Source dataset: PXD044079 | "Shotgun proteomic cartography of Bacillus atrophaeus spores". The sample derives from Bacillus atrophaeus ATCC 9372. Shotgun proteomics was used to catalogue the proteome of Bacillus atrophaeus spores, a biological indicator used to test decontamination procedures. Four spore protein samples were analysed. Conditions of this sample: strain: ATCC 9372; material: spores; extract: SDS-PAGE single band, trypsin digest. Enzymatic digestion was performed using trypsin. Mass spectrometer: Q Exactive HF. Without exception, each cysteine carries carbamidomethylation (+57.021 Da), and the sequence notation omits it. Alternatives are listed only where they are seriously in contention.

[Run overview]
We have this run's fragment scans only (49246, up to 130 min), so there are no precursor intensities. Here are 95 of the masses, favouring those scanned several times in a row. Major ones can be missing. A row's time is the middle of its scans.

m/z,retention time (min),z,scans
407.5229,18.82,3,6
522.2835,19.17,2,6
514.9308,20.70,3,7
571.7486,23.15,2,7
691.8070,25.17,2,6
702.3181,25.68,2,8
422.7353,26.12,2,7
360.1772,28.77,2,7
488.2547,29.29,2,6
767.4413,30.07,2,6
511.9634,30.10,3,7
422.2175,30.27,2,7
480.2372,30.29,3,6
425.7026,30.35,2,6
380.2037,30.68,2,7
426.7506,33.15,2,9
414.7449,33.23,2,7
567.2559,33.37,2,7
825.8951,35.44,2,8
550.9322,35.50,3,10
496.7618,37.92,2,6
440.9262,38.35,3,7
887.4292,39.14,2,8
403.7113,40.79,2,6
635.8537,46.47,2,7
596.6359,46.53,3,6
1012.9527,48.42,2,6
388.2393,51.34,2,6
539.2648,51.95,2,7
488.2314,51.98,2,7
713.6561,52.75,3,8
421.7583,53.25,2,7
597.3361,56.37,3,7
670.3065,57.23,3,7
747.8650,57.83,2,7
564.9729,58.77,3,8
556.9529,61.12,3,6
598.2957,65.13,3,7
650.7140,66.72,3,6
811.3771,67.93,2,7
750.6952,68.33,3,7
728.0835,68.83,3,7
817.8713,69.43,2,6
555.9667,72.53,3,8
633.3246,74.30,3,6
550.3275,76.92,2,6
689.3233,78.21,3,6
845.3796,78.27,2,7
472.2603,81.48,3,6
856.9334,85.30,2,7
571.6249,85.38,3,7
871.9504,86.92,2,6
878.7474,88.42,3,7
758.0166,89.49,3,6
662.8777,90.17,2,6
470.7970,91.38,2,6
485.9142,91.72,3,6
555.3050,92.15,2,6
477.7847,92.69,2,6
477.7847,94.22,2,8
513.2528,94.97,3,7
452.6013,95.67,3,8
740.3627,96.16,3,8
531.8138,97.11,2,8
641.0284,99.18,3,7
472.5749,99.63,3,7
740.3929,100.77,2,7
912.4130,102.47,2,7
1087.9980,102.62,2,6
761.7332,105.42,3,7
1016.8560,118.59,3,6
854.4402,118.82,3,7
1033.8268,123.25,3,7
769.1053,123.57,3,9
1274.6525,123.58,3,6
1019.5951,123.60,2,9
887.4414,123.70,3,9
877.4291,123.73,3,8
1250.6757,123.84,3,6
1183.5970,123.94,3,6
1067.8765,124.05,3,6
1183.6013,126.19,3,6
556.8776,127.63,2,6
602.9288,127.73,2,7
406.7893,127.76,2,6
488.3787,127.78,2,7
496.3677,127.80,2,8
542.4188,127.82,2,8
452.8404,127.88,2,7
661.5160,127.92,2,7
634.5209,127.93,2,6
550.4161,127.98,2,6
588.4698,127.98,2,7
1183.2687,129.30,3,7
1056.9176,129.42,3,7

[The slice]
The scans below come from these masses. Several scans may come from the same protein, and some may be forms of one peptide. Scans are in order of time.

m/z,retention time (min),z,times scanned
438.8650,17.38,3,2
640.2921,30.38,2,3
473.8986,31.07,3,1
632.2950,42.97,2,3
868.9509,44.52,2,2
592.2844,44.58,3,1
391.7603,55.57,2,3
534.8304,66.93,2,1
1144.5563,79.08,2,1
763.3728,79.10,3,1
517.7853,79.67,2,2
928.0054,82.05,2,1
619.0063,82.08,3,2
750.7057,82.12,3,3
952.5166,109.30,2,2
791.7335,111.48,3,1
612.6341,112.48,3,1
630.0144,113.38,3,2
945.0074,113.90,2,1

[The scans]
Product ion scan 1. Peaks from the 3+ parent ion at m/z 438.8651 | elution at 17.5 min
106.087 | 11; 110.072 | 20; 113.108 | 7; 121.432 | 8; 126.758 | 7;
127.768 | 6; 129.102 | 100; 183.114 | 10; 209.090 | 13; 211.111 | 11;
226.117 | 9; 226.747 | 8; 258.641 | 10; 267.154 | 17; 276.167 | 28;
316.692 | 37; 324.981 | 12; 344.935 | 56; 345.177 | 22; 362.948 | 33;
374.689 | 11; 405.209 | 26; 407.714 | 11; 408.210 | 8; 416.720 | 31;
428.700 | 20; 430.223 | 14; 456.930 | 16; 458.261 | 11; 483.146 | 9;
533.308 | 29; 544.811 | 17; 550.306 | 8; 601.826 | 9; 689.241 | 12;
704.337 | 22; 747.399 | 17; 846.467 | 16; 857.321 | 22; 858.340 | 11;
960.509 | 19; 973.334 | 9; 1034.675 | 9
Proposed peptide: LTKDPADDDHTS
Assignment confidence: 0.90
Close rivals: none close
What each peak is:
106.087 | 11 (unknown); 110.072 | 20 (H immonium); 113.108 | 7 (unknown); 121.432 | 8 (unknown); 126.758 | 7 (unknown);
127.768 | 6 (unknown); 129.102 | 100 (unknown); 183.114 | 10 (unknown); 209.090 | 13 (unknown); 211.111 | 11 (unknown);
226.117 | 9 (unknown); 226.747 | 8 (unknown); 258.641 | 10 (unknown); 267.154 | 17 (unknown); 276.167 | 28 (unknown);
316.692 | 37 (unknown); 324.981 | 12 (unknown); 344.935 | 56 (unknown); 345.177 | 22 (unknown); 362.948 | 33 (unknown);
374.689 | 11 (unknown); 405.209 | 26 (unknown); 407.714 | 11 (unknown); 408.210 | 8 (unknown); 416.720 | 31 (unknown);
428.700 | 20 (b8++); 430.223 | 14 (unknown); 456.930 | 16 (unknown); 458.261 | 11 (b4+); 483.146 | 9 (unknown);
533.308 | 29 (unknown); 544.811 | 17 (unknown); 550.306 | 8 (unknown); 601.826 | 9 (unknown); 689.241 | 12 (y6+);
704.337 | 22 (unknown); 747.399 | 17 (unknown); 846.467 | 16 (unknown); 857.321 | 22 (y8+); 858.340 | 11 (unknown);
960.509 | 19 (unknown); 973.334 | 9 (unknown); 1034.675 | 9 (unknown)
Probably mixed in: LNKNVDVKETR (3+, m/z 439.25): 276.167: y2+, 405.209: y3+, 533.308: y4+, 747.399: y6+, 846.467: y7+, 960.509: y8+

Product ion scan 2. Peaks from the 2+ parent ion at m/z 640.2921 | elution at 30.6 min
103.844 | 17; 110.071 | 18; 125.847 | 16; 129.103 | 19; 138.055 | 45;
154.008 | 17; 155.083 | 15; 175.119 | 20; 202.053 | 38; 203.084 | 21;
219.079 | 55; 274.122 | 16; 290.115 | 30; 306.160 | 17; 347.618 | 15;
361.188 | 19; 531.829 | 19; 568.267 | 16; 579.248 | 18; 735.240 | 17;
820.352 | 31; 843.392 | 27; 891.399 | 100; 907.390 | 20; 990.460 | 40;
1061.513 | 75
Proposed peptide: AM(ox)AVAQEQEMR
Assignment confidence: 0.99
Close rivals: none close
What each peak is:
103.844 | 17 (unknown); 110.071 | 18 (unknown); 125.847 | 16 (unknown); 129.103 | 19 (unknown); 138.055 | 45 (unknown);
154.008 | 17 (unknown); 155.083 | 15 (b2-CH4SO+); 175.119 | 20 (y1+); 202.053 | 38 (unknown); 203.084 | 21 (unknown);
219.079 | 55 (b2+); 274.122 | 16 (unknown); 290.115 | 30 (b3+); 306.160 | 17 (y2+); 347.618 | 15 (unknown);
361.188 | 19 (unknown); 531.829 | 19 (unknown); 568.267 | 16 (unknown); 579.248 | 18 (unknown); 735.240 | 17 (unknown);
820.352 | 31 (y6+); 843.392 | 27 (unknown); 891.399 | 100 (y7+); 907.390 | 20 (unknown); 990.460 | 40 (y8+);
1061.513 | 75 (y9+)

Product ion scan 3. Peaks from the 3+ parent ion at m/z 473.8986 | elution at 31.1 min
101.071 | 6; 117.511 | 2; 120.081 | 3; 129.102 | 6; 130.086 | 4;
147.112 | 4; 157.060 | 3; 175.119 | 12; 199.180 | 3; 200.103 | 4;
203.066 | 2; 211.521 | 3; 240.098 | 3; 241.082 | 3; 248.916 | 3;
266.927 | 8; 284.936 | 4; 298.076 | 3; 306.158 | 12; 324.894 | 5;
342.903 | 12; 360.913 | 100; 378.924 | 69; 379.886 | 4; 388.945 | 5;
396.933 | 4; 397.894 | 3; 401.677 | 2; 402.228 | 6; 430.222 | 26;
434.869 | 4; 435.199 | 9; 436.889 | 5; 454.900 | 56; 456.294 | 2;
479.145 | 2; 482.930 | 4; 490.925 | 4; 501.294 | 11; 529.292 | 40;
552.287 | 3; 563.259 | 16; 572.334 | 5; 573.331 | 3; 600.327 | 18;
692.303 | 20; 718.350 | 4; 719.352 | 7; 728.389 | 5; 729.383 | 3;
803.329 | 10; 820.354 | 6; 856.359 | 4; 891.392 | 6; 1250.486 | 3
Relative to scan 2, the neutral mass is about 140.10 Da heavier. The peaks in common include scan 2's y1+, y2+, y6+ and y7+. Shifted by that mass: scan 2's b3+ to 430.222 (b4+ here).
Proposed peptide: RAMAVAQEQEMR
Assignment confidence: 0.99
Close rivals: none close
What each peak is:
101.071 | 6 (Q immonium); 117.511 | 2 (unknown); 120.081 | 3 (unknown); 129.102 | 6 (unknown); 130.086 | 4 (unknown);
147.112 | 4 (unknown); 157.060 | 3 (unknown); 175.119 | 12 (y1+); 199.180 | 3 (unknown); 200.103 | 4 (unknown);
203.066 | 2 (unknown); 211.521 | 3 (unknown); 240.098 | 3 (unknown); 241.082 | 3 (unknown); 248.916 | 3 (unknown);
266.927 | 8 (unknown); 284.936 | 4 (unknown); 298.076 | 3 (unknown); 306.158 | 12 (y2+); 324.894 | 5 (unknown);
342.903 | 12 (unknown); 360.913 | 100 (unknown); 378.924 | 69 (unknown); 379.886 | 4 (unknown); 388.945 | 5 (unknown);
396.933 | 4 (unknown); 397.894 | 3 (unknown); 401.677 | 2 (y6-H2O++); 402.228 | 6 (a4+); 430.222 | 26 (b4+);
434.869 | 4 (unknown); 435.199 | 9 (y3+); 436.889 | 5 (unknown); 454.900 | 56 (unknown); 456.294 | 2 (unknown);
479.145 | 2 (unknown); 482.930 | 4 (unknown); 490.925 | 4 (unknown); 501.294 | 11 (a5+); 529.292 | 40 (b5+);
552.287 | 3 (unknown); 563.259 | 16 (y4+); 572.334 | 5 (a6+); 573.331 | 3 (unknown); 600.327 | 18 (b6+);
692.303 | 20 (y5+); 718.350 | 4 (unknown); 719.352 | 7 (unknown); 728.389 | 5 (b7+); 729.383 | 3 (unknown);
803.329 | 10 (y6-NH3+); 820.354 | 6 (y6+); 856.359 | 4 (unknown); 891.392 | 6 (y7+); 1250.486 | 3 (unknown)

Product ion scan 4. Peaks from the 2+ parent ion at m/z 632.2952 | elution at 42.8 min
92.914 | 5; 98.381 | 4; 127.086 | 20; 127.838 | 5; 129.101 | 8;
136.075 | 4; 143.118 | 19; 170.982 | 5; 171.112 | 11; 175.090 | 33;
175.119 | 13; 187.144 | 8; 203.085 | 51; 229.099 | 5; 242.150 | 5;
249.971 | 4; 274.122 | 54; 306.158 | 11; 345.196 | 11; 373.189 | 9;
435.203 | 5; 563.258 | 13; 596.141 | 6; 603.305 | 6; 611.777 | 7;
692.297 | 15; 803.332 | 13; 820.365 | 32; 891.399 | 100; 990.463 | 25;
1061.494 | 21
Compared with scan 2, this peptide measures about 15.99 Da lighter. Shared peaks include that scan's y1+, y2+, y6+, y7+, y8+ and y9+. Shifted by that mass: that scan's b2+ to 203.085, b3+ to 274.122.
Proposed peptide: AMAVAQEQEMR
Assignment confidence: 0.99
Close rivals: none close
What each peak is:
92.914 | 5 (unknown); 98.381 | 4 (unknown); 127.086 | 20 (unknown); 127.838 | 5 (unknown); 129.101 | 8 (unknown);
136.075 | 4 (unknown); 143.118 | 19 (int. AV-CO); 170.982 | 5 (unknown); 171.112 | 11 (int. AV); 175.090 | 33 (a2+);
175.119 | 13 (y1+); 187.144 | 8 (unknown); 203.085 | 51 (b2+); 229.099 | 5 (unknown); 242.150 | 5 (int. AVA);
249.971 | 4 (unknown); 274.122 | 54 (b3+); 306.158 | 11 (y2+); 345.196 | 11 (a4+); 373.189 | 9 (b4+);
435.203 | 5 (y3+); 563.258 | 13 (y4+); 596.141 | 6 (unknown); 603.305 | 6 (unknown); 611.777 | 7 (unknown);
692.297 | 15 (y5+); 803.332 | 13 (y6-NH3+); 820.365 | 32 (y6+); 891.399 | 100 (y7+); 990.463 | 25 (y8+);
1061.494 | 21 (y9+)

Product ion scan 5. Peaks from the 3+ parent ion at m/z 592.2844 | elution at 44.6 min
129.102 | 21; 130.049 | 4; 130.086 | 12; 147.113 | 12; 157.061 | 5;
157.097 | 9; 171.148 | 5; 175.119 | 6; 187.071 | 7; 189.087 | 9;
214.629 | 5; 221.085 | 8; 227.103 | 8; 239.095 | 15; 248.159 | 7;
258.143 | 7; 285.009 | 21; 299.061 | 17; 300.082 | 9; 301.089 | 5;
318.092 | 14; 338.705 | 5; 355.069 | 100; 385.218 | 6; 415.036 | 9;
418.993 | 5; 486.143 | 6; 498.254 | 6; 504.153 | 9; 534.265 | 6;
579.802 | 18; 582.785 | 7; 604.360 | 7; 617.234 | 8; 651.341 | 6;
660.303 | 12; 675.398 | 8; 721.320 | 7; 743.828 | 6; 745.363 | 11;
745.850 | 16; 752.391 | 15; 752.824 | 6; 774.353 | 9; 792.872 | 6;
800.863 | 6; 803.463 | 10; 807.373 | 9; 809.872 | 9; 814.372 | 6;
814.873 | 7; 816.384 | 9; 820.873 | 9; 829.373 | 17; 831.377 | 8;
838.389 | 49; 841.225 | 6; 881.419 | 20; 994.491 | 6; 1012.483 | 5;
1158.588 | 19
Proposed peptide: unknown

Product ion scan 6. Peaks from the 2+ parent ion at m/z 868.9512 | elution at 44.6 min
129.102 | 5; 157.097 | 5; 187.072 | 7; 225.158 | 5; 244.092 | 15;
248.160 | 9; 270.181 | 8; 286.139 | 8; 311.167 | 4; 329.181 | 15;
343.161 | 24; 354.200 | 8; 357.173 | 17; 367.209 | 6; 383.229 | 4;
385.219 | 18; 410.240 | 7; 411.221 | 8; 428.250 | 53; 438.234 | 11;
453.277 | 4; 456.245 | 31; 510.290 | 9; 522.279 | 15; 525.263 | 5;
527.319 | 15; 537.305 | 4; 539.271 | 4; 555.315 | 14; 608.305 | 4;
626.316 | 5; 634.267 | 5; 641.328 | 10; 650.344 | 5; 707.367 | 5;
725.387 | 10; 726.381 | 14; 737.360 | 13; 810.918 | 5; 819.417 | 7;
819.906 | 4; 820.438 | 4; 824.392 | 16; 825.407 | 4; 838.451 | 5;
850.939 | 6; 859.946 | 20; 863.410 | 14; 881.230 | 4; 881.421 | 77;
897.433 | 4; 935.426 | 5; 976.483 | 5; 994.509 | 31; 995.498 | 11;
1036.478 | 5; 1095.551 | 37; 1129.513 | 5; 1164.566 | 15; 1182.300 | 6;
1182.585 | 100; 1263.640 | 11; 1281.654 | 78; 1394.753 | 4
Proposed peptide: VGEGIVSTIGSSQHHTK
Assignment confidence: 0.99
Close rivals: none close
What each peak is:
129.102 | 5 (a2+); 157.097 | 5 (b2+); 187.072 | 7 (int. GE); 225.158 | 5 (unknown); 244.092 | 15 (int. GEG);
248.160 | 9 (y2+); 270.181 | 8 (int. GIV); 286.139 | 8 (b3+); 311.167 | 4 (unknown); 329.181 | 15 (unknown);
343.161 | 24 (b4+); 354.200 | 8 (unknown); 357.173 | 17 (unknown); 367.209 | 6 (y3-H2O+); 383.229 | 4 (unknown);
385.219 | 18 (y3+); 410.240 | 7 (unknown); 411.221 | 8 (unknown); 428.250 | 53 (a5+); 438.234 | 11 (b5-H2O+);
453.277 | 4 (unknown); 456.245 | 31 (b5+); 510.290 | 9 (unknown); 522.279 | 15 (y4+); 525.263 | 5 (unknown);
527.319 | 15 (a6+); 537.305 | 4 (b6-H2O+); 539.271 | 4 (y10-H2O++); 555.315 | 14 (b6+); 608.305 | 4 (unknown);
626.316 | 5 (unknown); 634.267 | 5 (unknown); 641.328 | 10 (y12++); 650.344 | 5 (y5+); 707.367 | 5 (unknown);
725.387 | 10 (b8-H2O+); 726.381 | 14 (y14++); 737.360 | 13 (y6+); 810.918 | 5 (unknown); 819.417 | 7 (y16++);
819.906 | 4 (unknown); 820.438 | 4 (unknown); 824.392 | 16 (y7+); 825.407 | 4 (unknown); 838.451 | 5 (unknown);
850.939 | 6 (unknown); 859.946 | 20 (prec-H2O++); 863.410 | 14 (y8-H2O+); 881.230 | 4 (unknown); 881.421 | 77 (y8+);
897.433 | 4 (unknown); 935.426 | 5 (unknown); 976.483 | 5 (y9-H2O+); 994.509 | 31 (y9+); 995.498 | 11 (unknown);
1036.478 | 5 (unknown); 1095.551 | 37 (y10+); 1129.513 | 5 (unknown); 1164.566 | 15 (y11-H2O+); 1182.300 | 6 (unknown);
1182.585 | 100 (y11+); 1263.640 | 11 (y12-H2O+); 1281.654 | 78 (y12+); 1394.753 | 4 (y13+)

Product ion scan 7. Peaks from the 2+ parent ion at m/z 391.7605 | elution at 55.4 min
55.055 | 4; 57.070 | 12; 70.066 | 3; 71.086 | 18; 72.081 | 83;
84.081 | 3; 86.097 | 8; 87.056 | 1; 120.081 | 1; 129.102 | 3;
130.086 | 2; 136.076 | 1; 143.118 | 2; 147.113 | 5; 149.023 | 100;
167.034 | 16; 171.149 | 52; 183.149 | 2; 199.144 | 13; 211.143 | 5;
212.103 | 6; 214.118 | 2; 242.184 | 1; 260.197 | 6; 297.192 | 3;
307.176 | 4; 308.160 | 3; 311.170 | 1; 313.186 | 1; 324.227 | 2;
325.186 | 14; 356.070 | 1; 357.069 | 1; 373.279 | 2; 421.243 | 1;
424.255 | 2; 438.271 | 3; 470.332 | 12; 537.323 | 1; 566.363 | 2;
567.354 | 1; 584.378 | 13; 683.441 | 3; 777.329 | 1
Proposed peptide: VVNPLIK
Assignment confidence: 0.99
Close rivals: none close
What each peak is:
55.055 | 4 (unknown); 57.070 | 12 (unknown); 70.066 | 3 (P immonium); 71.086 | 18 (unknown); 72.081 | 83 (V immonium);
84.081 | 3 (K-NH3 immonium); 86.097 | 8 (L/I immonium); 87.056 | 1 (N immonium); 120.081 | 1 (unknown); 129.102 | 3 (y1-H2O+);
130.086 | 2 (y1-NH3+); 136.076 | 1 (unknown); 143.118 | 2 (unknown); 147.113 | 5 (y1+); 149.023 | 100 (unknown);
167.034 | 16 (unknown); 171.149 | 52 (a2+); 183.149 | 2 (int. PL-CO); 199.144 | 13 (b2+); 211.143 | 5 (int. PL);
212.103 | 6 (int. NP); 214.118 | 2 (int. VN); 242.184 | 1 (y2-H2O+); 260.197 | 6 (y2+); 297.192 | 3 (unknown);
307.176 | 4 (unknown); 308.160 | 3 (unknown); 311.170 | 1 (int. VNP); 313.186 | 1 (b3+); 324.227 | 2 (int. PLI);
325.186 | 14 (int. NPL); 356.070 | 1 (unknown); 357.069 | 1 (unknown); 373.279 | 2 (y3+); 421.243 | 1 (unknown);
424.255 | 2 (int. VNPL); 438.271 | 3 (int. NPLI); 470.332 | 12 (y4+); 537.323 | 1 (unknown); 566.363 | 2 (unknown);
567.354 | 1 (y5-NH3+); 584.378 | 13 (y5+); 683.441 | 3 (y6+); 777.329 | 1 (unknown)

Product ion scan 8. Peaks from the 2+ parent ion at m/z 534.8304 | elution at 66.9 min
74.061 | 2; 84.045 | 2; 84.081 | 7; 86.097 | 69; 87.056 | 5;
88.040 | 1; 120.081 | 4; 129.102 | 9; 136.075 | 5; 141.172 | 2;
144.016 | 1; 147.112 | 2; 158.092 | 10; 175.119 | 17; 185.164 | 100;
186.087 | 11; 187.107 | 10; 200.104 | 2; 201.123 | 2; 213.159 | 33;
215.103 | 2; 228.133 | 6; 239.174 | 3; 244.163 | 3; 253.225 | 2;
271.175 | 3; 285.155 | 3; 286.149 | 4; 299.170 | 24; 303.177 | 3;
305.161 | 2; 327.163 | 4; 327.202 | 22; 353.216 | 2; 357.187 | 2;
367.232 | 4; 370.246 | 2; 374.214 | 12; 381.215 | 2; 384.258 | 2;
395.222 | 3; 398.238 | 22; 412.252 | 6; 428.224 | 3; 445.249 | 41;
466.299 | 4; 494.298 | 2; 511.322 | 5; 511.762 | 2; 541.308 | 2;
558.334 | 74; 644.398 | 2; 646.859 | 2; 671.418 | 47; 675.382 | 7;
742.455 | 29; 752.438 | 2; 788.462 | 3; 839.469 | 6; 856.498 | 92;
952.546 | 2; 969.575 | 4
Proposed peptide: VINALIAAQR
Assignment confidence: 0.99
Close rivals: none close
What each peak is:
74.061 | 2 (unknown); 84.045 | 2 (Q-NH3 immonium); 84.081 | 7 (unknown); 86.097 | 69 (L/I immonium); 87.056 | 5 (N immonium);
88.040 | 1 (unknown); 120.081 | 4 (unknown); 129.102 | 9 (unknown); 136.075 | 5 (unknown); 141.172 | 2 (unknown);
144.016 | 1 (unknown); 147.112 | 2 (unknown); 158.092 | 10 (y1-NH3+); 175.119 | 17 (y1+); 185.164 | 100 (a2+);
186.087 | 11 (int. NA); 187.107 | 10 (unknown); 200.104 | 2 (int. AQ); 201.123 | 2 (unknown); 213.159 | 33 (b2+);
215.103 | 2 (unknown); 228.133 | 6 (int. IN); 239.174 | 3 (unknown); 244.163 | 3 (unknown); 253.225 | 2 (unknown);
271.175 | 3 (unknown); 285.155 | 3 (unknown); 286.149 | 4 (y2-NH3+); 299.170 | 24 (int. INA); 303.177 | 3 (y2+);
305.161 | 2 (unknown); 327.163 | 4 (unknown); 327.202 | 22 (b3+); 353.216 | 2 (unknown); 357.187 | 2 (y3-NH3+);
367.232 | 4 (unknown); 370.246 | 2 (a4+); 374.214 | 12 (y3+); 381.215 | 2 (b4-NH3+); 384.258 | 2 (unknown);
395.222 | 3 (unknown); 398.238 | 22 (b4+); 412.252 | 6 (int. INAL); 428.224 | 3 (y4-NH3+); 445.249 | 41 (y4+);
466.299 | 4 (unknown); 494.298 | 2 (b5-NH3+); 511.322 | 5 (b5+); 511.762 | 2 (unknown); 541.308 | 2 (y5-NH3+);
558.334 | 74 (y5+); 644.398 | 2 (unknown); 646.859 | 2 (unknown); 671.418 | 47 (y6+); 675.382 | 7 (unknown);
742.455 | 29 (y7+); 752.438 | 2 (unknown); 788.462 | 3 (unknown); 839.469 | 6 (y8-NH3+); 856.498 | 92 (y8+);
952.546 | 2 (unknown); 969.575 | 4 (y9+)

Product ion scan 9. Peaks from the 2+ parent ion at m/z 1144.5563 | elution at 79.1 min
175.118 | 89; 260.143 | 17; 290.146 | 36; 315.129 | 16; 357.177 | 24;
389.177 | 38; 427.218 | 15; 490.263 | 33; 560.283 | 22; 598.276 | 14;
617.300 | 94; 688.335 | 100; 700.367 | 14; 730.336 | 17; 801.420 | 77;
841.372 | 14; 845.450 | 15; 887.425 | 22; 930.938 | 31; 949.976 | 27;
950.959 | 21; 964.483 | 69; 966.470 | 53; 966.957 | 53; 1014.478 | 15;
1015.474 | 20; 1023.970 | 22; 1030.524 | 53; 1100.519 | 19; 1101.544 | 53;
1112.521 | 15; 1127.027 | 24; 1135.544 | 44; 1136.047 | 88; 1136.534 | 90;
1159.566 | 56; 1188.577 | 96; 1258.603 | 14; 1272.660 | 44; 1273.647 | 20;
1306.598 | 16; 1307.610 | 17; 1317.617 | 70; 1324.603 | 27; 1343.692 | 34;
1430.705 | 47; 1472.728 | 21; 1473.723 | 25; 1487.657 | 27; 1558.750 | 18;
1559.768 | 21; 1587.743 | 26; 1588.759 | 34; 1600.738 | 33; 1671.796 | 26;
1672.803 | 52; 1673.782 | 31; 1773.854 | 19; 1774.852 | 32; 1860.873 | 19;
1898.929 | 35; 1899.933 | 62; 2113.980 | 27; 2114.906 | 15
Proposed peptide: AGIDASTNQLESHYLAGGNVDR
Assignment confidence: 0.90
Close rivals: none close
What each peak is:
175.118 | 89 (y1+); 260.143 | 17 (unknown); 290.146 | 36 (y2+); 315.129 | 16 (unknown); 357.177 | 24 (b4+);
389.177 | 38 (unknown); 427.218 | 15 (unknown); 490.263 | 33 (unknown); 560.283 | 22 (y5+); 598.276 | 14 (b7-H2O+);
617.300 | 94 (y6+); 688.335 | 100 (y7+); 700.367 | 14 (unknown); 730.336 | 17 (b8+); 801.420 | 77 (y8+);
841.372 | 14 (b9-NH3+); 845.450 | 15 (unknown); 887.425 | 22 (y16++); 930.938 | 31 (y17++); 949.976 | 27 (unknown);
950.959 | 21 (unknown); 964.483 | 69 (y9+); 966.470 | 53 (y18++); 966.957 | 53 (unknown); 1014.478 | 15 (unknown);
1015.474 | 20 (y19-NH3++); 1023.970 | 22 (y19++); 1030.524 | 53 (unknown); 1100.519 | 19 (b11+); 1101.544 | 53 (y10+);
1112.521 | 15 (unknown); 1127.027 | 24 (unknown); 1135.544 | 44 (prec-H2O++); 1136.047 | 88 (prec-NH3++); 1136.534 | 90 (unknown);
1159.566 | 56 (unknown); 1188.577 | 96 (y11+); 1258.603 | 14 (unknown); 1272.660 | 44 (unknown); 1273.647 | 20 (unknown);
1306.598 | 16 (b13-H2O+); 1307.610 | 17 (b13-H2O+ 13C); 1317.617 | 70 (y12+); 1324.603 | 27 (b13+); 1343.692 | 34 (unknown);
1430.705 | 47 (y13+); 1472.728 | 21 (unknown); 1473.723 | 25 (unknown); 1487.657 | 27 (b14+); 1558.750 | 18 (y14+);
1559.768 | 21 (unknown); 1587.743 | 26 (unknown); 1588.759 | 34 (unknown); 1600.738 | 33 (b15+); 1671.796 | 26 (b16+);
1672.803 | 52 (y15+); 1673.782 | 31 (unknown); 1773.854 | 19 (y16+); 1774.852 | 32 (y16+ 13C); 1860.873 | 19 (y17+);
1898.929 | 35 (unknown); 1899.933 | 62 (unknown); 2113.980 | 27 (b21+); 2114.906 | 15 (unknown)
Probably mixed in: MKEPTLDEAIEGQQQVTVDR (2+, m/z 1144.07): 260.143: b2+, 490.263: y4+, 700.367: b6+, 845.450: y7+, 1030.524: y9+, 1159.566: y10+, 1272.660: y11+, 1343.692: y12+, 1472.728: y13+

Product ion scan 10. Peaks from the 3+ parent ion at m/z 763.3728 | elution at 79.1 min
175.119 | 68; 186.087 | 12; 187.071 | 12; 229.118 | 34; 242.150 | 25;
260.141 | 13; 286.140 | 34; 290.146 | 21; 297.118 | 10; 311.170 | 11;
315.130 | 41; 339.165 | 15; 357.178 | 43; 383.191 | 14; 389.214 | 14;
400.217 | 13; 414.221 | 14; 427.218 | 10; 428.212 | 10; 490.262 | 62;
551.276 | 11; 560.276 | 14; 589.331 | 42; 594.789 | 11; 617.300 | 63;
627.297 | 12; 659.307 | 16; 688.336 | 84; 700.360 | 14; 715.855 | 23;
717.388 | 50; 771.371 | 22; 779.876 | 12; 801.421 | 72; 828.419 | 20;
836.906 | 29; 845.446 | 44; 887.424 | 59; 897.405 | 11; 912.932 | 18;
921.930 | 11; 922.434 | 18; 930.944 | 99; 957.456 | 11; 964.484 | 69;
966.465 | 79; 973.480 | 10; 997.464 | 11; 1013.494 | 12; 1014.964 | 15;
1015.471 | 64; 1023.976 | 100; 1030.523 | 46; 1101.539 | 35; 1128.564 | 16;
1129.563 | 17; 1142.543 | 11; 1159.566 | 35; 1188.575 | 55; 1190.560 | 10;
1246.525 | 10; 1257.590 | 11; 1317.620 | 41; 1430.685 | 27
Same neutral mass as scan 9, at another charge and at about the same time. Shared peaks include scan 9's y10+, y11+, y12+, y13+, y16++, y17++, y18++ and y19++.
Proposed peptide: AGIDASTNQLESHYLAGGNVDR
Assignment confidence: 0.90
Close rivals: none close
What each peak is:
175.119 | 68 (y1+); 186.087 | 12 (int. AGG); 187.071 | 12 (int. DA); 229.118 | 34 (int. ID); 242.150 | 25 (b3+);
260.141 | 13 (unknown); 286.140 | 34 (int. GID); 290.146 | 21 (y2+); 297.118 | 10 (unknown); 311.170 | 11 (unknown);
315.130 | 41 (unknown); 339.165 | 15 (b4-H2O+); 357.178 | 43 (b4+); 383.191 | 14 (unknown); 389.214 | 14 (y3+);
400.217 | 13 (a5+); 414.221 | 14 (unknown); 427.218 | 10 (unknown); 428.212 | 10 (b5+); 490.262 | 62 (unknown);
551.276 | 11 (y10++); 560.276 | 14 (y5+); 589.331 | 42 (unknown); 594.789 | 11 (y11++); 617.300 | 63 (y6+);
627.297 | 12 (unknown); 659.307 | 16 (y12++); 688.336 | 84 (y7+); 700.360 | 14 (unknown); 715.855 | 23 (y13++);
717.388 | 50 (unknown); 771.371 | 22 (y14-NH3++); 779.876 | 12 (y14++); 801.421 | 72 (y8+); 828.419 | 20 (unknown);
836.906 | 29 (y15++); 845.446 | 44 (unknown); 887.424 | 59 (y16++); 897.405 | 11 (unknown); 912.932 | 18 (unknown);
921.930 | 11 (y17-H2O++); 922.434 | 18 (y17-NH3++); 930.944 | 99 (y17++); 957.456 | 11 (y18-H2O++); 964.484 | 69 (y9+);
966.465 | 79 (y18++); 973.480 | 10 (unknown); 997.464 | 11 (unknown); 1013.494 | 12 (unknown); 1014.964 | 15 (y19-H2O++);
1015.471 | 64 (y19-NH3++); 1023.976 | 100 (y19++); 1030.523 | 46 (unknown); 1101.539 | 35 (y10+); 1128.564 | 16 (unknown);
1129.563 | 17 (unknown); 1142.543 | 11 (unknown); 1159.566 | 35 (unknown); 1188.575 | 55 (y11+); 1190.560 | 10 (unknown);
1246.525 | 10 (unknown); 1257.590 | 11 (unknown); 1317.620 | 41 (y12+); 1430.685 | 27 (y13+)
Probably mixed in: MKEPTLDEAIEGQQQVTVDR (3+, m/z 763.05): 260.141: b2+, 490.262: y4+, 589.331: y5+, 717.388: y6+, 845.446: y7+, 1030.523: y9+, 1128.564: b10+, 1159.566: y10+

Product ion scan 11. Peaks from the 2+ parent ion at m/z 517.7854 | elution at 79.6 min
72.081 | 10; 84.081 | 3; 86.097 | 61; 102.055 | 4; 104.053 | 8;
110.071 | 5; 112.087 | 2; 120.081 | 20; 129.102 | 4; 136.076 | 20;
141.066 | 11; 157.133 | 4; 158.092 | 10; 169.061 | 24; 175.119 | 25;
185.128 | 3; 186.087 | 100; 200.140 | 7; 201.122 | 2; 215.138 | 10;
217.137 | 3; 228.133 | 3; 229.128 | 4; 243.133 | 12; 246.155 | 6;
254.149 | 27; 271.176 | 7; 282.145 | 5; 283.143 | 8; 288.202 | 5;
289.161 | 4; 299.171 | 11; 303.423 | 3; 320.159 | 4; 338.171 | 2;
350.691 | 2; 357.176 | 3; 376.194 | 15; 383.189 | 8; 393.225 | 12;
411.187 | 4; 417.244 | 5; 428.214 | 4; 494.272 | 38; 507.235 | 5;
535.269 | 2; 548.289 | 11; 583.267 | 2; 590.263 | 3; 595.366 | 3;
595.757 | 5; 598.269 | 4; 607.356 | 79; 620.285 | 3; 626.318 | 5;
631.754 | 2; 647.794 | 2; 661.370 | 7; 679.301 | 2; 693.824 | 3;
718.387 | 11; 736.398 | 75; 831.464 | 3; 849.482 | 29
Proposed peptide: ANIELTFAR
Assignment confidence: 0.99
Close rivals: none close
What each peak is:
72.081 | 10 (unknown); 84.081 | 3 (unknown); 86.097 | 61 (L/I immonium); 102.055 | 4 (E immonium); 104.053 | 8 (unknown);
110.071 | 5 (unknown); 112.087 | 2 (R-NH3 immonium); 120.081 | 20 (F immonium); 129.102 | 4 (unknown); 136.076 | 20 (unknown);
141.066 | 11 (unknown); 157.133 | 4 (unknown); 158.092 | 10 (a2+); 169.061 | 24 (b2-NH3+); 175.119 | 25 (y1+);
185.128 | 3 (unknown); 186.087 | 100 (b2+); 200.140 | 7 (int. NI-CO); 201.122 | 2 (unknown); 215.138 | 10 (int. LT);
217.137 | 3 (unknown); 228.133 | 3 (int. NI); 229.128 | 4 (y2-NH3+); 243.133 | 12 (int. IE); 246.155 | 6 (y2+);
254.149 | 27 (unknown); 271.176 | 7 (a3+); 282.145 | 5 (b3-NH3+); 283.143 | 8 (unknown); 288.202 | 5 (unknown);
289.161 | 4 (unknown); 299.171 | 11 (b3+); 303.423 | 3 (unknown); 320.159 | 4 (int. TFA); 338.171 | 2 (unknown);
350.691 | 2 (unknown); 357.176 | 3 (int. NIE); 376.194 | 15 (y3-NH3+); 383.189 | 8 (unknown); 393.225 | 12 (y3+);
411.187 | 4 (b4-NH3+); 417.244 | 5 (unknown); 428.214 | 4 (b4+); 494.272 | 38 (y4+); 507.235 | 5 (unknown);
535.269 | 2 (unknown); 548.289 | 11 (unknown); 583.267 | 2 (unknown); 590.263 | 3 (unknown); 595.366 | 3 (unknown);
595.757 | 5 (unknown); 598.269 | 4 (unknown); 607.356 | 79 (y5+); 620.285 | 3 (unknown); 626.318 | 5 (unknown);
631.754 | 2 (unknown); 647.794 | 2 (unknown); 661.370 | 7 (unknown); 679.301 | 2 (unknown); 693.824 | 3 (unknown);
718.387 | 11 (y6-H2O+); 736.398 | 75 (y6+); 831.464 | 3 (y7-H2O+); 849.482 | 29 (y7+)

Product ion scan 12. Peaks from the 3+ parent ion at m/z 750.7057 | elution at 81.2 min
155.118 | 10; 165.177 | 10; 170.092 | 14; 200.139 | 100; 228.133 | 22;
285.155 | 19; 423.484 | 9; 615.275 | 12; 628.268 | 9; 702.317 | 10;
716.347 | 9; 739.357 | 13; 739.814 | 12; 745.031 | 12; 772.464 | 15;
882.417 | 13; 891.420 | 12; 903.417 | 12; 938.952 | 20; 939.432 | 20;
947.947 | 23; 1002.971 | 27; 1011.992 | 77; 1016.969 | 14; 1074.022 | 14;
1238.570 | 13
Proposed peptide: NIGAILQTDQAEADKNIAQAK plus a calcium ion in place of two protons (+37.947 Da), site not determined
Assignment confidence: 0.40
Close rivals: none close
What each peak is:
155.118 | 10 (unknown); 165.177 | 10 (unknown); 170.092 | 14 (unknown); 200.139 | 100 (a2+); 228.133 | 22 (b2+);
285.155 | 19 (b3+); 423.484 | 9 (unknown); 615.275 | 12 (unknown); 628.268 | 9 (unknown); 702.317 | 10 (unknown);
716.347 | 9 (unknown); 739.357 | 13 (unknown); 739.814 | 12 (unknown); 745.031 | 12 (prec-NH3+++); 772.464 | 15 (y7+);
882.417 | 13 (y16-H2O++); 891.420 | 12 (y16++); 903.417 | 12 (unknown); 938.952 | 20 (y17-H2O++); 939.432 | 20 (y17-NH3++);
947.947 | 23 (y17++); 1002.971 | 27 (y19-H2O++); 1011.992 | 77 (y19++); 1016.969 | 14 (b19++); 1074.022 | 14 (unknown);
1238.570 | 13 (unknown)

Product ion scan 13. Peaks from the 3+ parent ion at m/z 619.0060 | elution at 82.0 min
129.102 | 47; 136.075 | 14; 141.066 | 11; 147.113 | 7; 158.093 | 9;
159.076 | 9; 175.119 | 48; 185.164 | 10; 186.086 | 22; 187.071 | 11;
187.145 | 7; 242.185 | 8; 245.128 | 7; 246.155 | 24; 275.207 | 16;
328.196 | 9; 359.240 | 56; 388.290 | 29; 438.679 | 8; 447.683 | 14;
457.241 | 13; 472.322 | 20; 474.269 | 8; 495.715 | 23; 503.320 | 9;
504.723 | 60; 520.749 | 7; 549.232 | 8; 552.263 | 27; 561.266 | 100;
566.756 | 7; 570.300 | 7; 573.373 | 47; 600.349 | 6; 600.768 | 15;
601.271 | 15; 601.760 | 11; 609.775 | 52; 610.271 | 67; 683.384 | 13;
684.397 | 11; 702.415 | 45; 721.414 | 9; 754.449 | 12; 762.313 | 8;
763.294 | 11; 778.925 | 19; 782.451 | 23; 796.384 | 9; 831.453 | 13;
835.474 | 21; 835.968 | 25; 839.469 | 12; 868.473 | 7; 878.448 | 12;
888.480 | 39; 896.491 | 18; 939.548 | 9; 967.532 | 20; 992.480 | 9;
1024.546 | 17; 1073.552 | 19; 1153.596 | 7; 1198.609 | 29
Proposed peptide: ANIDRLVGGAGEETIIAR
Assignment confidence: 0.99
Close rivals: none close
What each peak is:
129.102 | 47 (unknown); 136.075 | 14 (unknown); 141.066 | 11 (unknown); 147.113 | 7 (unknown); 158.093 | 9 (a2+);
159.076 | 9 (int. GE-CO); 175.119 | 48 (y1+); 185.164 | 10 (unknown); 186.086 | 22 (b2+); 187.071 | 11 (int. GE);
187.145 | 7 (unknown); 242.185 | 8 (unknown); 245.128 | 7 (unknown); 246.155 | 24 (y2+); 275.207 | 16 (unknown);
328.196 | 9 (unknown); 359.240 | 56 (y3+); 388.290 | 29 (unknown); 438.679 | 8 (unknown); 447.683 | 14 (unknown);
457.241 | 13 (unknown); 472.322 | 20 (y4+); 474.269 | 8 (unknown); 495.715 | 23 (unknown); 503.320 | 9 (unknown);
504.723 | 60 (unknown); 520.749 | 7 (unknown); 549.232 | 8 (unknown); 552.263 | 27 (unknown); 561.266 | 100 (unknown);
566.756 | 7 (unknown); 570.300 | 7 (b5+); 573.373 | 47 (y5+); 600.349 | 6 (unknown); 600.768 | 15 (unknown);
601.271 | 15 (unknown); 601.760 | 11 (unknown); 609.775 | 52 (unknown); 610.271 | 67 (unknown); 683.384 | 13 (b6+);
684.397 | 11 (y6-H2O+); 702.415 | 45 (y6+); 721.414 | 9 (y14++); 754.449 | 12 (unknown); 762.313 | 8 (unknown);
763.294 | 11 (unknown); 778.925 | 19 (y15++); 782.451 | 23 (b7+); 796.384 | 9 (unknown); 831.453 | 13 (y7+);
835.474 | 21 (y16++); 835.968 | 25 (y16++ 13C); 839.469 | 12 (b8+); 868.473 | 7 (unknown); 878.448 | 12 (unknown);
888.480 | 39 (y8+); 896.491 | 18 (b9+); 939.548 | 9 (unknown); 967.532 | 20 (b10+); 992.480 | 9 (unknown);
1024.546 | 17 (b11+); 1073.552 | 19 (y11+); 1153.596 | 7 (b12+); 1198.609 | 29 (unknown)

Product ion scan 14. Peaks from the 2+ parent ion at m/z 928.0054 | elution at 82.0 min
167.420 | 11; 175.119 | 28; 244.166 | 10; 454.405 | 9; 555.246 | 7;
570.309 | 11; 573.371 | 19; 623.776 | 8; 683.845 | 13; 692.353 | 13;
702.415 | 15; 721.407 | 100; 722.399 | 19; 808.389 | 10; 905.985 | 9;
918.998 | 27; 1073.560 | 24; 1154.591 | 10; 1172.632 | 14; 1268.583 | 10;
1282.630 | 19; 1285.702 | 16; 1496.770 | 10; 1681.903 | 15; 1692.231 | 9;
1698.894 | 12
The same neutral mass as scan 13, at another charge and at about the same time. The peaks in common include scan 13's b5+, y1+, y5+, y6+, y11+ and y14++.
Proposed peptide: ANIDRLVGGAGEETIIAR
Assignment confidence: 0.99
Close rivals: none close
What each peak is:
167.420 | 11 (unknown); 175.119 | 28 (y1+); 244.166 | 10 (unknown); 454.405 | 9 (unknown); 555.246 | 7 (unknown);
570.309 | 11 (b5+); 573.371 | 19 (y5+); 623.776 | 8 (unknown); 683.845 | 13 (b14-NH3++); 692.353 | 13 (b14++);
702.415 | 15 (y6+); 721.407 | 100 (y14++); 722.399 | 19 (unknown); 808.389 | 10 (unknown); 905.985 | 9 (unknown);
918.998 | 27 (prec-H2O++); 1073.560 | 24 (y11+); 1154.591 | 10 (unknown); 1172.632 | 14 (y12+); 1268.583 | 10 (unknown);
1282.630 | 19 (b13+); 1285.702 | 16 (y13+); 1496.770 | 10 (b15+); 1681.903 | 15 (unknown); 1692.231 | 9 (unknown);
1698.894 | 12 (unknown)

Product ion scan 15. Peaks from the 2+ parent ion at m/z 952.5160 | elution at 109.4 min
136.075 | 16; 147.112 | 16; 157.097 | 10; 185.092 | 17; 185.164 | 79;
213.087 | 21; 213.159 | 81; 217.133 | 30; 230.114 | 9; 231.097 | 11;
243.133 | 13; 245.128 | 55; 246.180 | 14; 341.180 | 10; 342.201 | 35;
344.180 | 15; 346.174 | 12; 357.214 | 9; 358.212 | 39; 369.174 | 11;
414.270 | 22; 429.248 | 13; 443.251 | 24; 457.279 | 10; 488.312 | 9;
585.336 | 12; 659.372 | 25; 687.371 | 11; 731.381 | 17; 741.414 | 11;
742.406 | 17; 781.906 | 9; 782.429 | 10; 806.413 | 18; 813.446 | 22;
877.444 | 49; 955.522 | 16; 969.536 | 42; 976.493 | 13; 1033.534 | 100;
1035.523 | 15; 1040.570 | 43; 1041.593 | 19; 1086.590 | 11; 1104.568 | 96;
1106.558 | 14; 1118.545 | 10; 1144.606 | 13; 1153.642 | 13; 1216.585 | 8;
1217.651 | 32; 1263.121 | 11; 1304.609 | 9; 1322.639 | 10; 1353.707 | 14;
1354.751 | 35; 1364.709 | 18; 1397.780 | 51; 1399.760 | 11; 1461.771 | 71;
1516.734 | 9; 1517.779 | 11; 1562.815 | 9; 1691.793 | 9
Proposed peptide: VIETPFIAGVAM(ox)NGIEVK
Assignment confidence: 0.99
Close rivals: none close
What each peak is:
136.075 | 16 (unknown); 147.112 | 16 (y1+); 157.097 | 10 (int. GV); 185.092 | 17 (unknown); 185.164 | 79 (a2+);
213.087 | 21 (int. ET-H2O); 213.159 | 81 (b2+); 217.133 | 30 (int. PF-CO); 230.114 | 9 (unknown); 231.097 | 11 (int. ET);
243.133 | 13 (int. IE); 245.128 | 55 (int. PF); 246.180 | 14 (y2+); 341.180 | 10 (unknown); 342.201 | 35 (b3+);
344.180 | 15 (int. IET); 346.174 | 12 (int. TPF); 357.214 | 9 (y3-H2O+); 358.212 | 39 (int. PFI); 369.174 | 11 (unknown);
414.270 | 22 (unknown); 429.248 | 13 (int. PFIA); 443.251 | 24 (b4+); 457.279 | 10 (unknown); 488.312 | 9 (y4+);
585.336 | 12 (int. PFIAGV); 659.372 | 25 (y6+); 687.371 | 11 (b6+); 731.381 | 17 (y14++); 741.414 | 11 (unknown);
742.406 | 17 (y7-CH4SO+); 781.906 | 9 (y15++); 782.429 | 10 (unknown); 806.413 | 18 (y7+); 813.446 | 22 (y8-CH4SO+);
877.444 | 49 (y8+); 955.522 | 16 (unknown); 969.536 | 42 (y10-CH4SO+); 976.493 | 13 (unknown); 1033.534 | 100 (y10+);
1035.523 | 15 (unknown); 1040.570 | 43 (y11-CH4SO+); 1041.593 | 19 (unknown); 1086.590 | 11 (unknown); 1104.568 | 96 (y11+);
1106.558 | 14 (unknown); 1118.545 | 10 (unknown); 1144.606 | 13 (unknown); 1153.642 | 13 (unknown); 1216.585 | 8 (unknown);
1217.651 | 32 (y12+); 1263.121 | 11 (unknown); 1304.609 | 9 (unknown); 1322.639 | 10 (unknown); 1353.707 | 14 (unknown);
1354.751 | 35 (unknown); 1364.709 | 18 (y13+); 1397.780 | 51 (y14-CH4SO+); 1399.760 | 11 (unknown); 1461.771 | 71 (y14+);
1516.734 | 9 (unknown); 1517.779 | 11 (unknown); 1562.815 | 9 (y15+); 1691.793 | 9 (unknown)

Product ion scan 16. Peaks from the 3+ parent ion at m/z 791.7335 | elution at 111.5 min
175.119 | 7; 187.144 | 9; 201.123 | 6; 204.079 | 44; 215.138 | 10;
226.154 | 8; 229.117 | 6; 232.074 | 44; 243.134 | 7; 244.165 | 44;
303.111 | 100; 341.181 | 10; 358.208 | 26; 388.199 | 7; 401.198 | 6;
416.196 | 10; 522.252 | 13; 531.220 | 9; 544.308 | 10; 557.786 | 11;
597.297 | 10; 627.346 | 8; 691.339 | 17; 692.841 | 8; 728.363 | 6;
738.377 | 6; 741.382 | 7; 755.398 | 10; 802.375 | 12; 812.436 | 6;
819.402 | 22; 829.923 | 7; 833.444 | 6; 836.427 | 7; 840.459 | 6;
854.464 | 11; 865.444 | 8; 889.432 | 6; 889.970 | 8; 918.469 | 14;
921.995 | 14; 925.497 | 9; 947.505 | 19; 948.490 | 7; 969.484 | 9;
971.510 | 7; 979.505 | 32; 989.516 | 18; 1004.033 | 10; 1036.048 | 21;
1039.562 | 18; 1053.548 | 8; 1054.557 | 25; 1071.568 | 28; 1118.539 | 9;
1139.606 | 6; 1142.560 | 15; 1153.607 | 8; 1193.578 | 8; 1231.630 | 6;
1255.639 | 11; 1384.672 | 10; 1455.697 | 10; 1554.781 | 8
Proposed peptide: CAAIDLAGRDVLEAVQM(ox)SVNPK
Assignment confidence: 0.99
Close rivals: none close
What each peak is:
175.119 | 7 (unknown); 187.144 | 9 (unknown); 201.123 | 6 (int. ID-CO); 204.079 | 44 (a2+); 215.138 | 10 (int. LE-CO);
226.154 | 8 (y2-H2O+); 229.117 | 6 (int. ID); 232.074 | 44 (b2+); 243.134 | 7 (int. LE); 244.165 | 44 (y2+);
303.111 | 100 (b3+); 341.181 | 10 (y3-NH3+); 358.208 | 26 (y3+); 388.199 | 7 (a4+); 401.198 | 6 (y7-H2O++);
416.196 | 10 (b4+); 522.252 | 13 (b10++); 531.220 | 9 (b5+); 544.308 | 10 (y5+); 557.786 | 11 (unknown);
597.297 | 10 (unknown); 627.346 | 8 (y6-CH4SO+); 691.339 | 17 (y6+); 692.841 | 8 (b13++); 728.363 | 6 (b14++);
738.377 | 6 (unknown); 741.382 | 7 (unknown); 755.398 | 10 (y7-CH4SO+); 802.375 | 12 (y7-NH3+); 812.436 | 6 (unknown);
819.402 | 22 (y7+); 829.923 | 7 (y15++); 833.444 | 6 (y16-CH4SO++); 836.427 | 7 (unknown); 840.459 | 6 (unknown);
854.464 | 11 (unknown); 865.444 | 8 (y16++); 889.432 | 6 (unknown); 889.970 | 8 (unknown); 918.469 | 14 (y8+);
921.995 | 14 (y17++); 925.497 | 9 (unknown); 947.505 | 19 (y18-CH4SO++); 948.490 | 7 (unknown); 969.484 | 9 (unknown);
971.510 | 7 (y9-H2O+); 979.505 | 32 (y18++); 989.516 | 18 (y9+); 1004.033 | 10 (unknown); 1036.048 | 21 (y19++);
1039.562 | 18 (y20-CH4SO++); 1053.548 | 8 (unknown); 1054.557 | 25 (unknown); 1071.568 | 28 (y20++); 1118.539 | 9 (y10+);
1139.606 | 6 (unknown); 1142.560 | 15 (b11+); 1153.607 | 8 (unknown); 1193.578 | 8 (unknown); 1231.630 | 6 (y11+);
1255.639 | 11 (b12+); 1384.672 | 10 (b13+); 1455.697 | 10 (unknown); 1554.781 | 8 (b15+)

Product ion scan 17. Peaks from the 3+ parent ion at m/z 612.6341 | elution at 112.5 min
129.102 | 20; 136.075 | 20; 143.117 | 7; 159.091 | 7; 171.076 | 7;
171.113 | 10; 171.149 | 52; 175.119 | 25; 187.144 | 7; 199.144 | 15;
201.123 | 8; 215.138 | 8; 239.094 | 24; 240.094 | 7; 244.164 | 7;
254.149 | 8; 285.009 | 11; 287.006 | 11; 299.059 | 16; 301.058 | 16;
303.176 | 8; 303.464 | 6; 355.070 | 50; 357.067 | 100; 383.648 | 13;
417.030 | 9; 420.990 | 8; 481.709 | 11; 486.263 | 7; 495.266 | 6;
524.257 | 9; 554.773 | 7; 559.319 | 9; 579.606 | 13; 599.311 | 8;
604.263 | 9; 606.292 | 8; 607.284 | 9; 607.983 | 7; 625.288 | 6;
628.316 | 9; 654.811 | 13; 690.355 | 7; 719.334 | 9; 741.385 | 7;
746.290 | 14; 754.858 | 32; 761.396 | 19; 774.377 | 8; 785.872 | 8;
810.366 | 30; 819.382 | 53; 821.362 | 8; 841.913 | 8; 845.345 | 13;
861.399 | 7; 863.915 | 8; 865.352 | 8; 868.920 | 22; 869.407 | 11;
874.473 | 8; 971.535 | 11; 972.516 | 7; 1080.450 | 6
Proposed peptide: VVEAEAEVPLAMAEALR with a calcium ion in place of two protons (+37.947 Da) (unlocalised)
Assignment confidence: 0.90
Close rivals: none close
What each peak is:
129.102 | 20 (unknown); 136.075 | 20 (unknown); 143.117 | 7 (unknown); 159.091 | 7 (unknown); 171.076 | 7 (unknown);
171.113 | 10 (unknown); 171.149 | 52 (a2+); 175.119 | 25 (y1+); 187.144 | 7 (unknown); 199.144 | 15 (b2+);
201.123 | 8 (unknown); 215.138 | 8 (unknown); 239.094 | 24 (unknown); 240.094 | 7 (unknown); 244.164 | 7 (unknown);
254.149 | 8 (unknown); 285.009 | 11 (unknown); 287.006 | 11 (unknown); 299.059 | 16 (unknown); 301.058 | 16 (unknown);
303.176 | 8 (unknown); 303.464 | 6 (unknown); 355.070 | 50 (unknown); 357.067 | 100 (unknown); 383.648 | 13 (unknown);
417.030 | 9 (unknown); 420.990 | 8 (unknown); 481.709 | 11 (unknown); 486.263 | 7 (y9++); 495.266 | 6 (unknown);
524.257 | 9 (unknown); 554.773 | 7 (unknown); 559.319 | 9 (y5+); 579.606 | 13 (unknown); 599.311 | 8 (b6+);
604.263 | 9 (unknown); 606.292 | 8 (unknown); 607.284 | 9 (unknown); 607.983 | 7 (unknown); 625.288 | 6 (unknown);
628.316 | 9 (unknown); 654.811 | 13 (y12++); 690.355 | 7 (y6+); 719.334 | 9 (y13++); 741.385 | 7 (unknown);
746.290 | 14 (unknown); 754.858 | 32 (y14++); 761.396 | 19 (y7+); 774.377 | 8 (unknown); 785.872 | 8 (unknown);
810.366 | 30 (y15-H2O++); 819.382 | 53 (y15++); 821.362 | 8 (unknown); 841.913 | 8 (unknown); 845.345 | 13 (unknown);
861.399 | 7 (unknown); 863.915 | 8 (unknown); 865.352 | 8 (b8+); 868.920 | 22 (y16++); 869.407 | 11 (unknown);
874.473 | 8 (y8+); 971.535 | 11 (y9+); 972.516 | 7 (unknown); 1080.450 | 6 (unknown)

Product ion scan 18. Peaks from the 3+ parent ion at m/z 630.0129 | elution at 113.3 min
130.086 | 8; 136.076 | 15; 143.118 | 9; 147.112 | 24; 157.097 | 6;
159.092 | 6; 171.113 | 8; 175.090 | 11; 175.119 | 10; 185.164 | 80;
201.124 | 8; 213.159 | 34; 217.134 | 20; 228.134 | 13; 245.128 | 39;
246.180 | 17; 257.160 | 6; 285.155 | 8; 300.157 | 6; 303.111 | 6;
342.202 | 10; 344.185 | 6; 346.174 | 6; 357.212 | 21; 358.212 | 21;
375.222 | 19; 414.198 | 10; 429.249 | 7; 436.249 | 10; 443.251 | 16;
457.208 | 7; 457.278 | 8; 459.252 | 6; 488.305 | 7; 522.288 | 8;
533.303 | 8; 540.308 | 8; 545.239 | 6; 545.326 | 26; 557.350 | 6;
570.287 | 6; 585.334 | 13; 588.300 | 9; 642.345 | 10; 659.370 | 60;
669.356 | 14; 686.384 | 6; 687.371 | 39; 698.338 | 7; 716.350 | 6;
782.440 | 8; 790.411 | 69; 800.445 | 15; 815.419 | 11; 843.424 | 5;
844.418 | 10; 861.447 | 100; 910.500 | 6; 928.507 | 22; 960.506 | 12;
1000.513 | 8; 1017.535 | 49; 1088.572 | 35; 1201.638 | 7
Against scan 15, this peptide measures about 16.00 Da lighter. The peaks in common include scan 15's b2+, b3+, b4+, b6+, y1+, y2+, y4+ and y6+. Shifted by that mass: that scan's y7+ to 790.411, y8+ to 861.447, y10+ to 1017.535, y11+ to 1088.572.
Proposed peptide: VIETPFIAGVAMNGIEVK
Assignment confidence: 0.99
Close rivals: none close
What each peak is:
130.086 | 8 (y1-NH3+); 136.076 | 15 (unknown); 143.118 | 9 (int. VA-CO); 147.112 | 24 (y1+); 157.097 | 6 (int. GV);
159.092 | 6 (unknown); 171.113 | 8 (int. VA); 175.090 | 11 (unknown); 175.119 | 10 (unknown); 185.164 | 80 (a2+);
201.124 | 8 (unknown); 213.159 | 34 (b2+); 217.134 | 20 (int. PF-CO); 228.134 | 13 (int. AGV); 245.128 | 39 (int. PF);
246.180 | 17 (y2+); 257.160 | 6 (unknown); 285.155 | 8 (int. NGI); 300.157 | 6 (int. GIE); 303.111 | 6 (int. MNG);
342.202 | 10 (b3+); 344.185 | 6 (unknown); 346.174 | 6 (int. TPF); 357.212 | 21 (y3-H2O+); 358.212 | 21 (int. PFI);
375.222 | 19 (y3+); 414.198 | 10 (int. NGIE); 429.249 | 7 (int. PFIA); 436.249 | 10 (unknown); 443.251 | 16 (b4+);
457.208 | 7 (unknown); 457.278 | 8 (unknown); 459.252 | 6 (unknown); 488.305 | 7 (y4+); 522.288 | 8 (b5-H2O+);
533.303 | 8 (unknown); 540.308 | 8 (unknown); 545.239 | 6 (unknown); 545.326 | 26 (y5+); 557.350 | 6 (unknown);
570.287 | 6 (unknown); 585.334 | 13 (int. PFIAGV); 588.300 | 9 (unknown); 642.345 | 10 (y6-NH3+); 659.370 | 60 (y6+);
669.356 | 14 (b6-H2O+); 686.384 | 6 (unknown); 687.371 | 39 (b6+); 698.338 | 7 (unknown); 716.350 | 6 (unknown);
782.440 | 8 (b7-H2O+); 790.411 | 69 (y7+); 800.445 | 15 (b7+); 815.419 | 11 (unknown); 843.424 | 5 (unknown);
844.418 | 10 (y8-NH3+); 861.447 | 100 (y8+); 910.500 | 6 (b9-H2O+); 928.507 | 22 (b9+); 960.506 | 12 (y9+);
1000.513 | 8 (y10-NH3+); 1017.535 | 49 (y10+); 1088.572 | 35 (y11+); 1201.638 | 7 (unknown)

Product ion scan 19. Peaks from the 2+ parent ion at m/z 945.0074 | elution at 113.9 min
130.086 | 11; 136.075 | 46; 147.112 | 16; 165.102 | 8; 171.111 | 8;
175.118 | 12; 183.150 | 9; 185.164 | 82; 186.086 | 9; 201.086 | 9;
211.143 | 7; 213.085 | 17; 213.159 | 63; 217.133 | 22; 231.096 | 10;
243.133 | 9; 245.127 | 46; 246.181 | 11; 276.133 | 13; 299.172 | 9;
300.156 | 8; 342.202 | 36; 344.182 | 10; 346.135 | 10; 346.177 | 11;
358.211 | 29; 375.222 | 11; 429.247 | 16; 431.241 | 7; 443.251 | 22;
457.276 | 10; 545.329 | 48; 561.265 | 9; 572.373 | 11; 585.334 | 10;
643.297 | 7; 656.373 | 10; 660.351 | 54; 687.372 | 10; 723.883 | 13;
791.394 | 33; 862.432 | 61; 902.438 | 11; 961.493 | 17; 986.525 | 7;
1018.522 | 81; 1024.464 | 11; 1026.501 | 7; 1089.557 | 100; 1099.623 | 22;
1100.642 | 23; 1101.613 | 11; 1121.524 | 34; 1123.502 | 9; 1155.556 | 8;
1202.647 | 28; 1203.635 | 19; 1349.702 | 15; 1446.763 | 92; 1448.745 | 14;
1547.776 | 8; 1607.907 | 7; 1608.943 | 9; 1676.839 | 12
Relative to scan 18, the neutral mass is about 0.98 Da heavier. The peaks in common include that scan's b2+, b3+, b4+, b6+, y1+, y2+, y3+ and y5+. Moved by the same mass: that scan's y6+ to 660.351, y7+ to 791.394, y8+ to 862.432, y9+ to 961.493, y10+ to 1018.522.
Proposed peptide: VIETPFIAGVAMN(deam)GIEVK
Assignment confidence: 0.99
Close rivals: none close
What each peak is:
130.086 | 11 (y1-NH3+); 136.075 | 46 (unknown); 147.112 | 16 (y1+); 165.102 | 8 (unknown); 171.111 | 8 (int. VA);
175.118 | 12 (unknown); 183.150 | 9 (unknown); 185.164 | 82 (a2+); 186.086 | 9 (unknown); 201.086 | 9 (unknown);
211.143 | 7 (unknown); 213.085 | 17 (int. ET-H2O); 213.159 | 63 (b2+); 217.133 | 22 (int. PF-CO); 231.096 | 10 (int. ET);
243.133 | 9 (int. IE); 245.127 | 46 (int. PF); 246.181 | 11 (y2+); 276.133 | 13 (unknown); 299.172 | 9 (int. AGVA);
300.156 | 8 (int. GIE); 342.202 | 36 (b3+); 344.182 | 10 (int. IET); 346.135 | 10 (unknown); 346.177 | 11 (int. TPF);
358.211 | 29 (int. PFI); 375.222 | 11 (y3+); 429.247 | 16 (int. PFIA); 431.241 | 7 (unknown); 443.251 | 22 (b4+);
457.276 | 10 (unknown); 545.329 | 48 (y5+); 561.265 | 9 (unknown); 572.373 | 11 (unknown); 585.334 | 10 (int. PFIAGV);
643.297 | 7 (unknown); 656.373 | 10 (unknown); 660.351 | 54 (y6+); 687.372 | 10 (b6+); 723.883 | 13 (y14++);
791.394 | 33 (y7+); 862.432 | 61 (y8+); 902.438 | 11 (unknown); 961.493 | 17 (y9+); 986.525 | 7 (unknown);
1018.522 | 81 (y10+); 1024.464 | 11 (unknown); 1026.501 | 7 (unknown); 1089.557 | 100 (y11+); 1099.623 | 22 (unknown);
1100.642 | 23 (unknown); 1101.613 | 11 (unknown); 1121.524 | 34 (unknown); 1123.502 | 9 (unknown); 1155.556 | 8 (unknown);
1202.647 | 28 (y12+); 1203.635 | 19 (unknown); 1349.702 | 15 (y13+); 1446.763 | 92 (y14+); 1448.745 | 14 (unknown);
1547.776 | 8 (unknown); 1607.907 | 7 (unknown); 1608.943 | 9 (unknown); 1676.839 | 12 (y16+)

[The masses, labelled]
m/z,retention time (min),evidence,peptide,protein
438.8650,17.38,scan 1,LTKDPADDDHTS,floA
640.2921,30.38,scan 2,AM(ox)AVAQEQEMR,floA
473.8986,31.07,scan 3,RAMAVAQEQEMR,floA
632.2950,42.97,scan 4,AMAVAQEQEMR,floA
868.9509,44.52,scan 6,VGEGIVSTIGSSQHHTK,floA
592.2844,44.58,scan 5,no label,-
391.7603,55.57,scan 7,VVNPLIK,floA
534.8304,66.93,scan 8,VINALIAAQR,floA
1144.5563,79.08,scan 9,AGIDASTNQLESHYLAGGNVDR,floA
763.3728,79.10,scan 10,AGIDASTNQLESHYLAGGNVDR,floA
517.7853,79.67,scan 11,ANIELTFAR,floA
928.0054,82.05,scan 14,ANIDRLVGGAGEETIIAR,floA
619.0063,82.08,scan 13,ANIDRLVGGAGEETIIAR,floA
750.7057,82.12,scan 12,"NIGAILQTDQAEADKNIAQAK, carrying a calcium ion in place of two protons (+37.947 Da) at an undetermined site (only a guess)","floA, if the peptide is right"
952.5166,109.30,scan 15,VIETPFIAGVAM(ox)NGIEVK,floA
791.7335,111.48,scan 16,CAAIDLAGRDVLEAVQM(ox)SVNPK,floA
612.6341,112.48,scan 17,VVEAEAEVPLAMAEALR with a calcium ion in place of two protons (+37.947 Da); the site is not settled,floA
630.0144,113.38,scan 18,VIETPFIAGVAMNGIEVK,floA
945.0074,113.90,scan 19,VIETPFIAGVAMN(deam)GIEVK,floA

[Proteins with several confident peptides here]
- Scans 1, 2, 3, 4, 6, 7, 8, 9, 10, 11, 13, 14, 15, 16, 17, 18 and 19: 12 peptides of Flotillin-like protein FloA (floA, A0ABM5LZ58). These scans cover residues 59-65, 69-149, 158-192, 255-266, 276-292 and 320-331 of its 331 residues. Scan 12 may belong here too.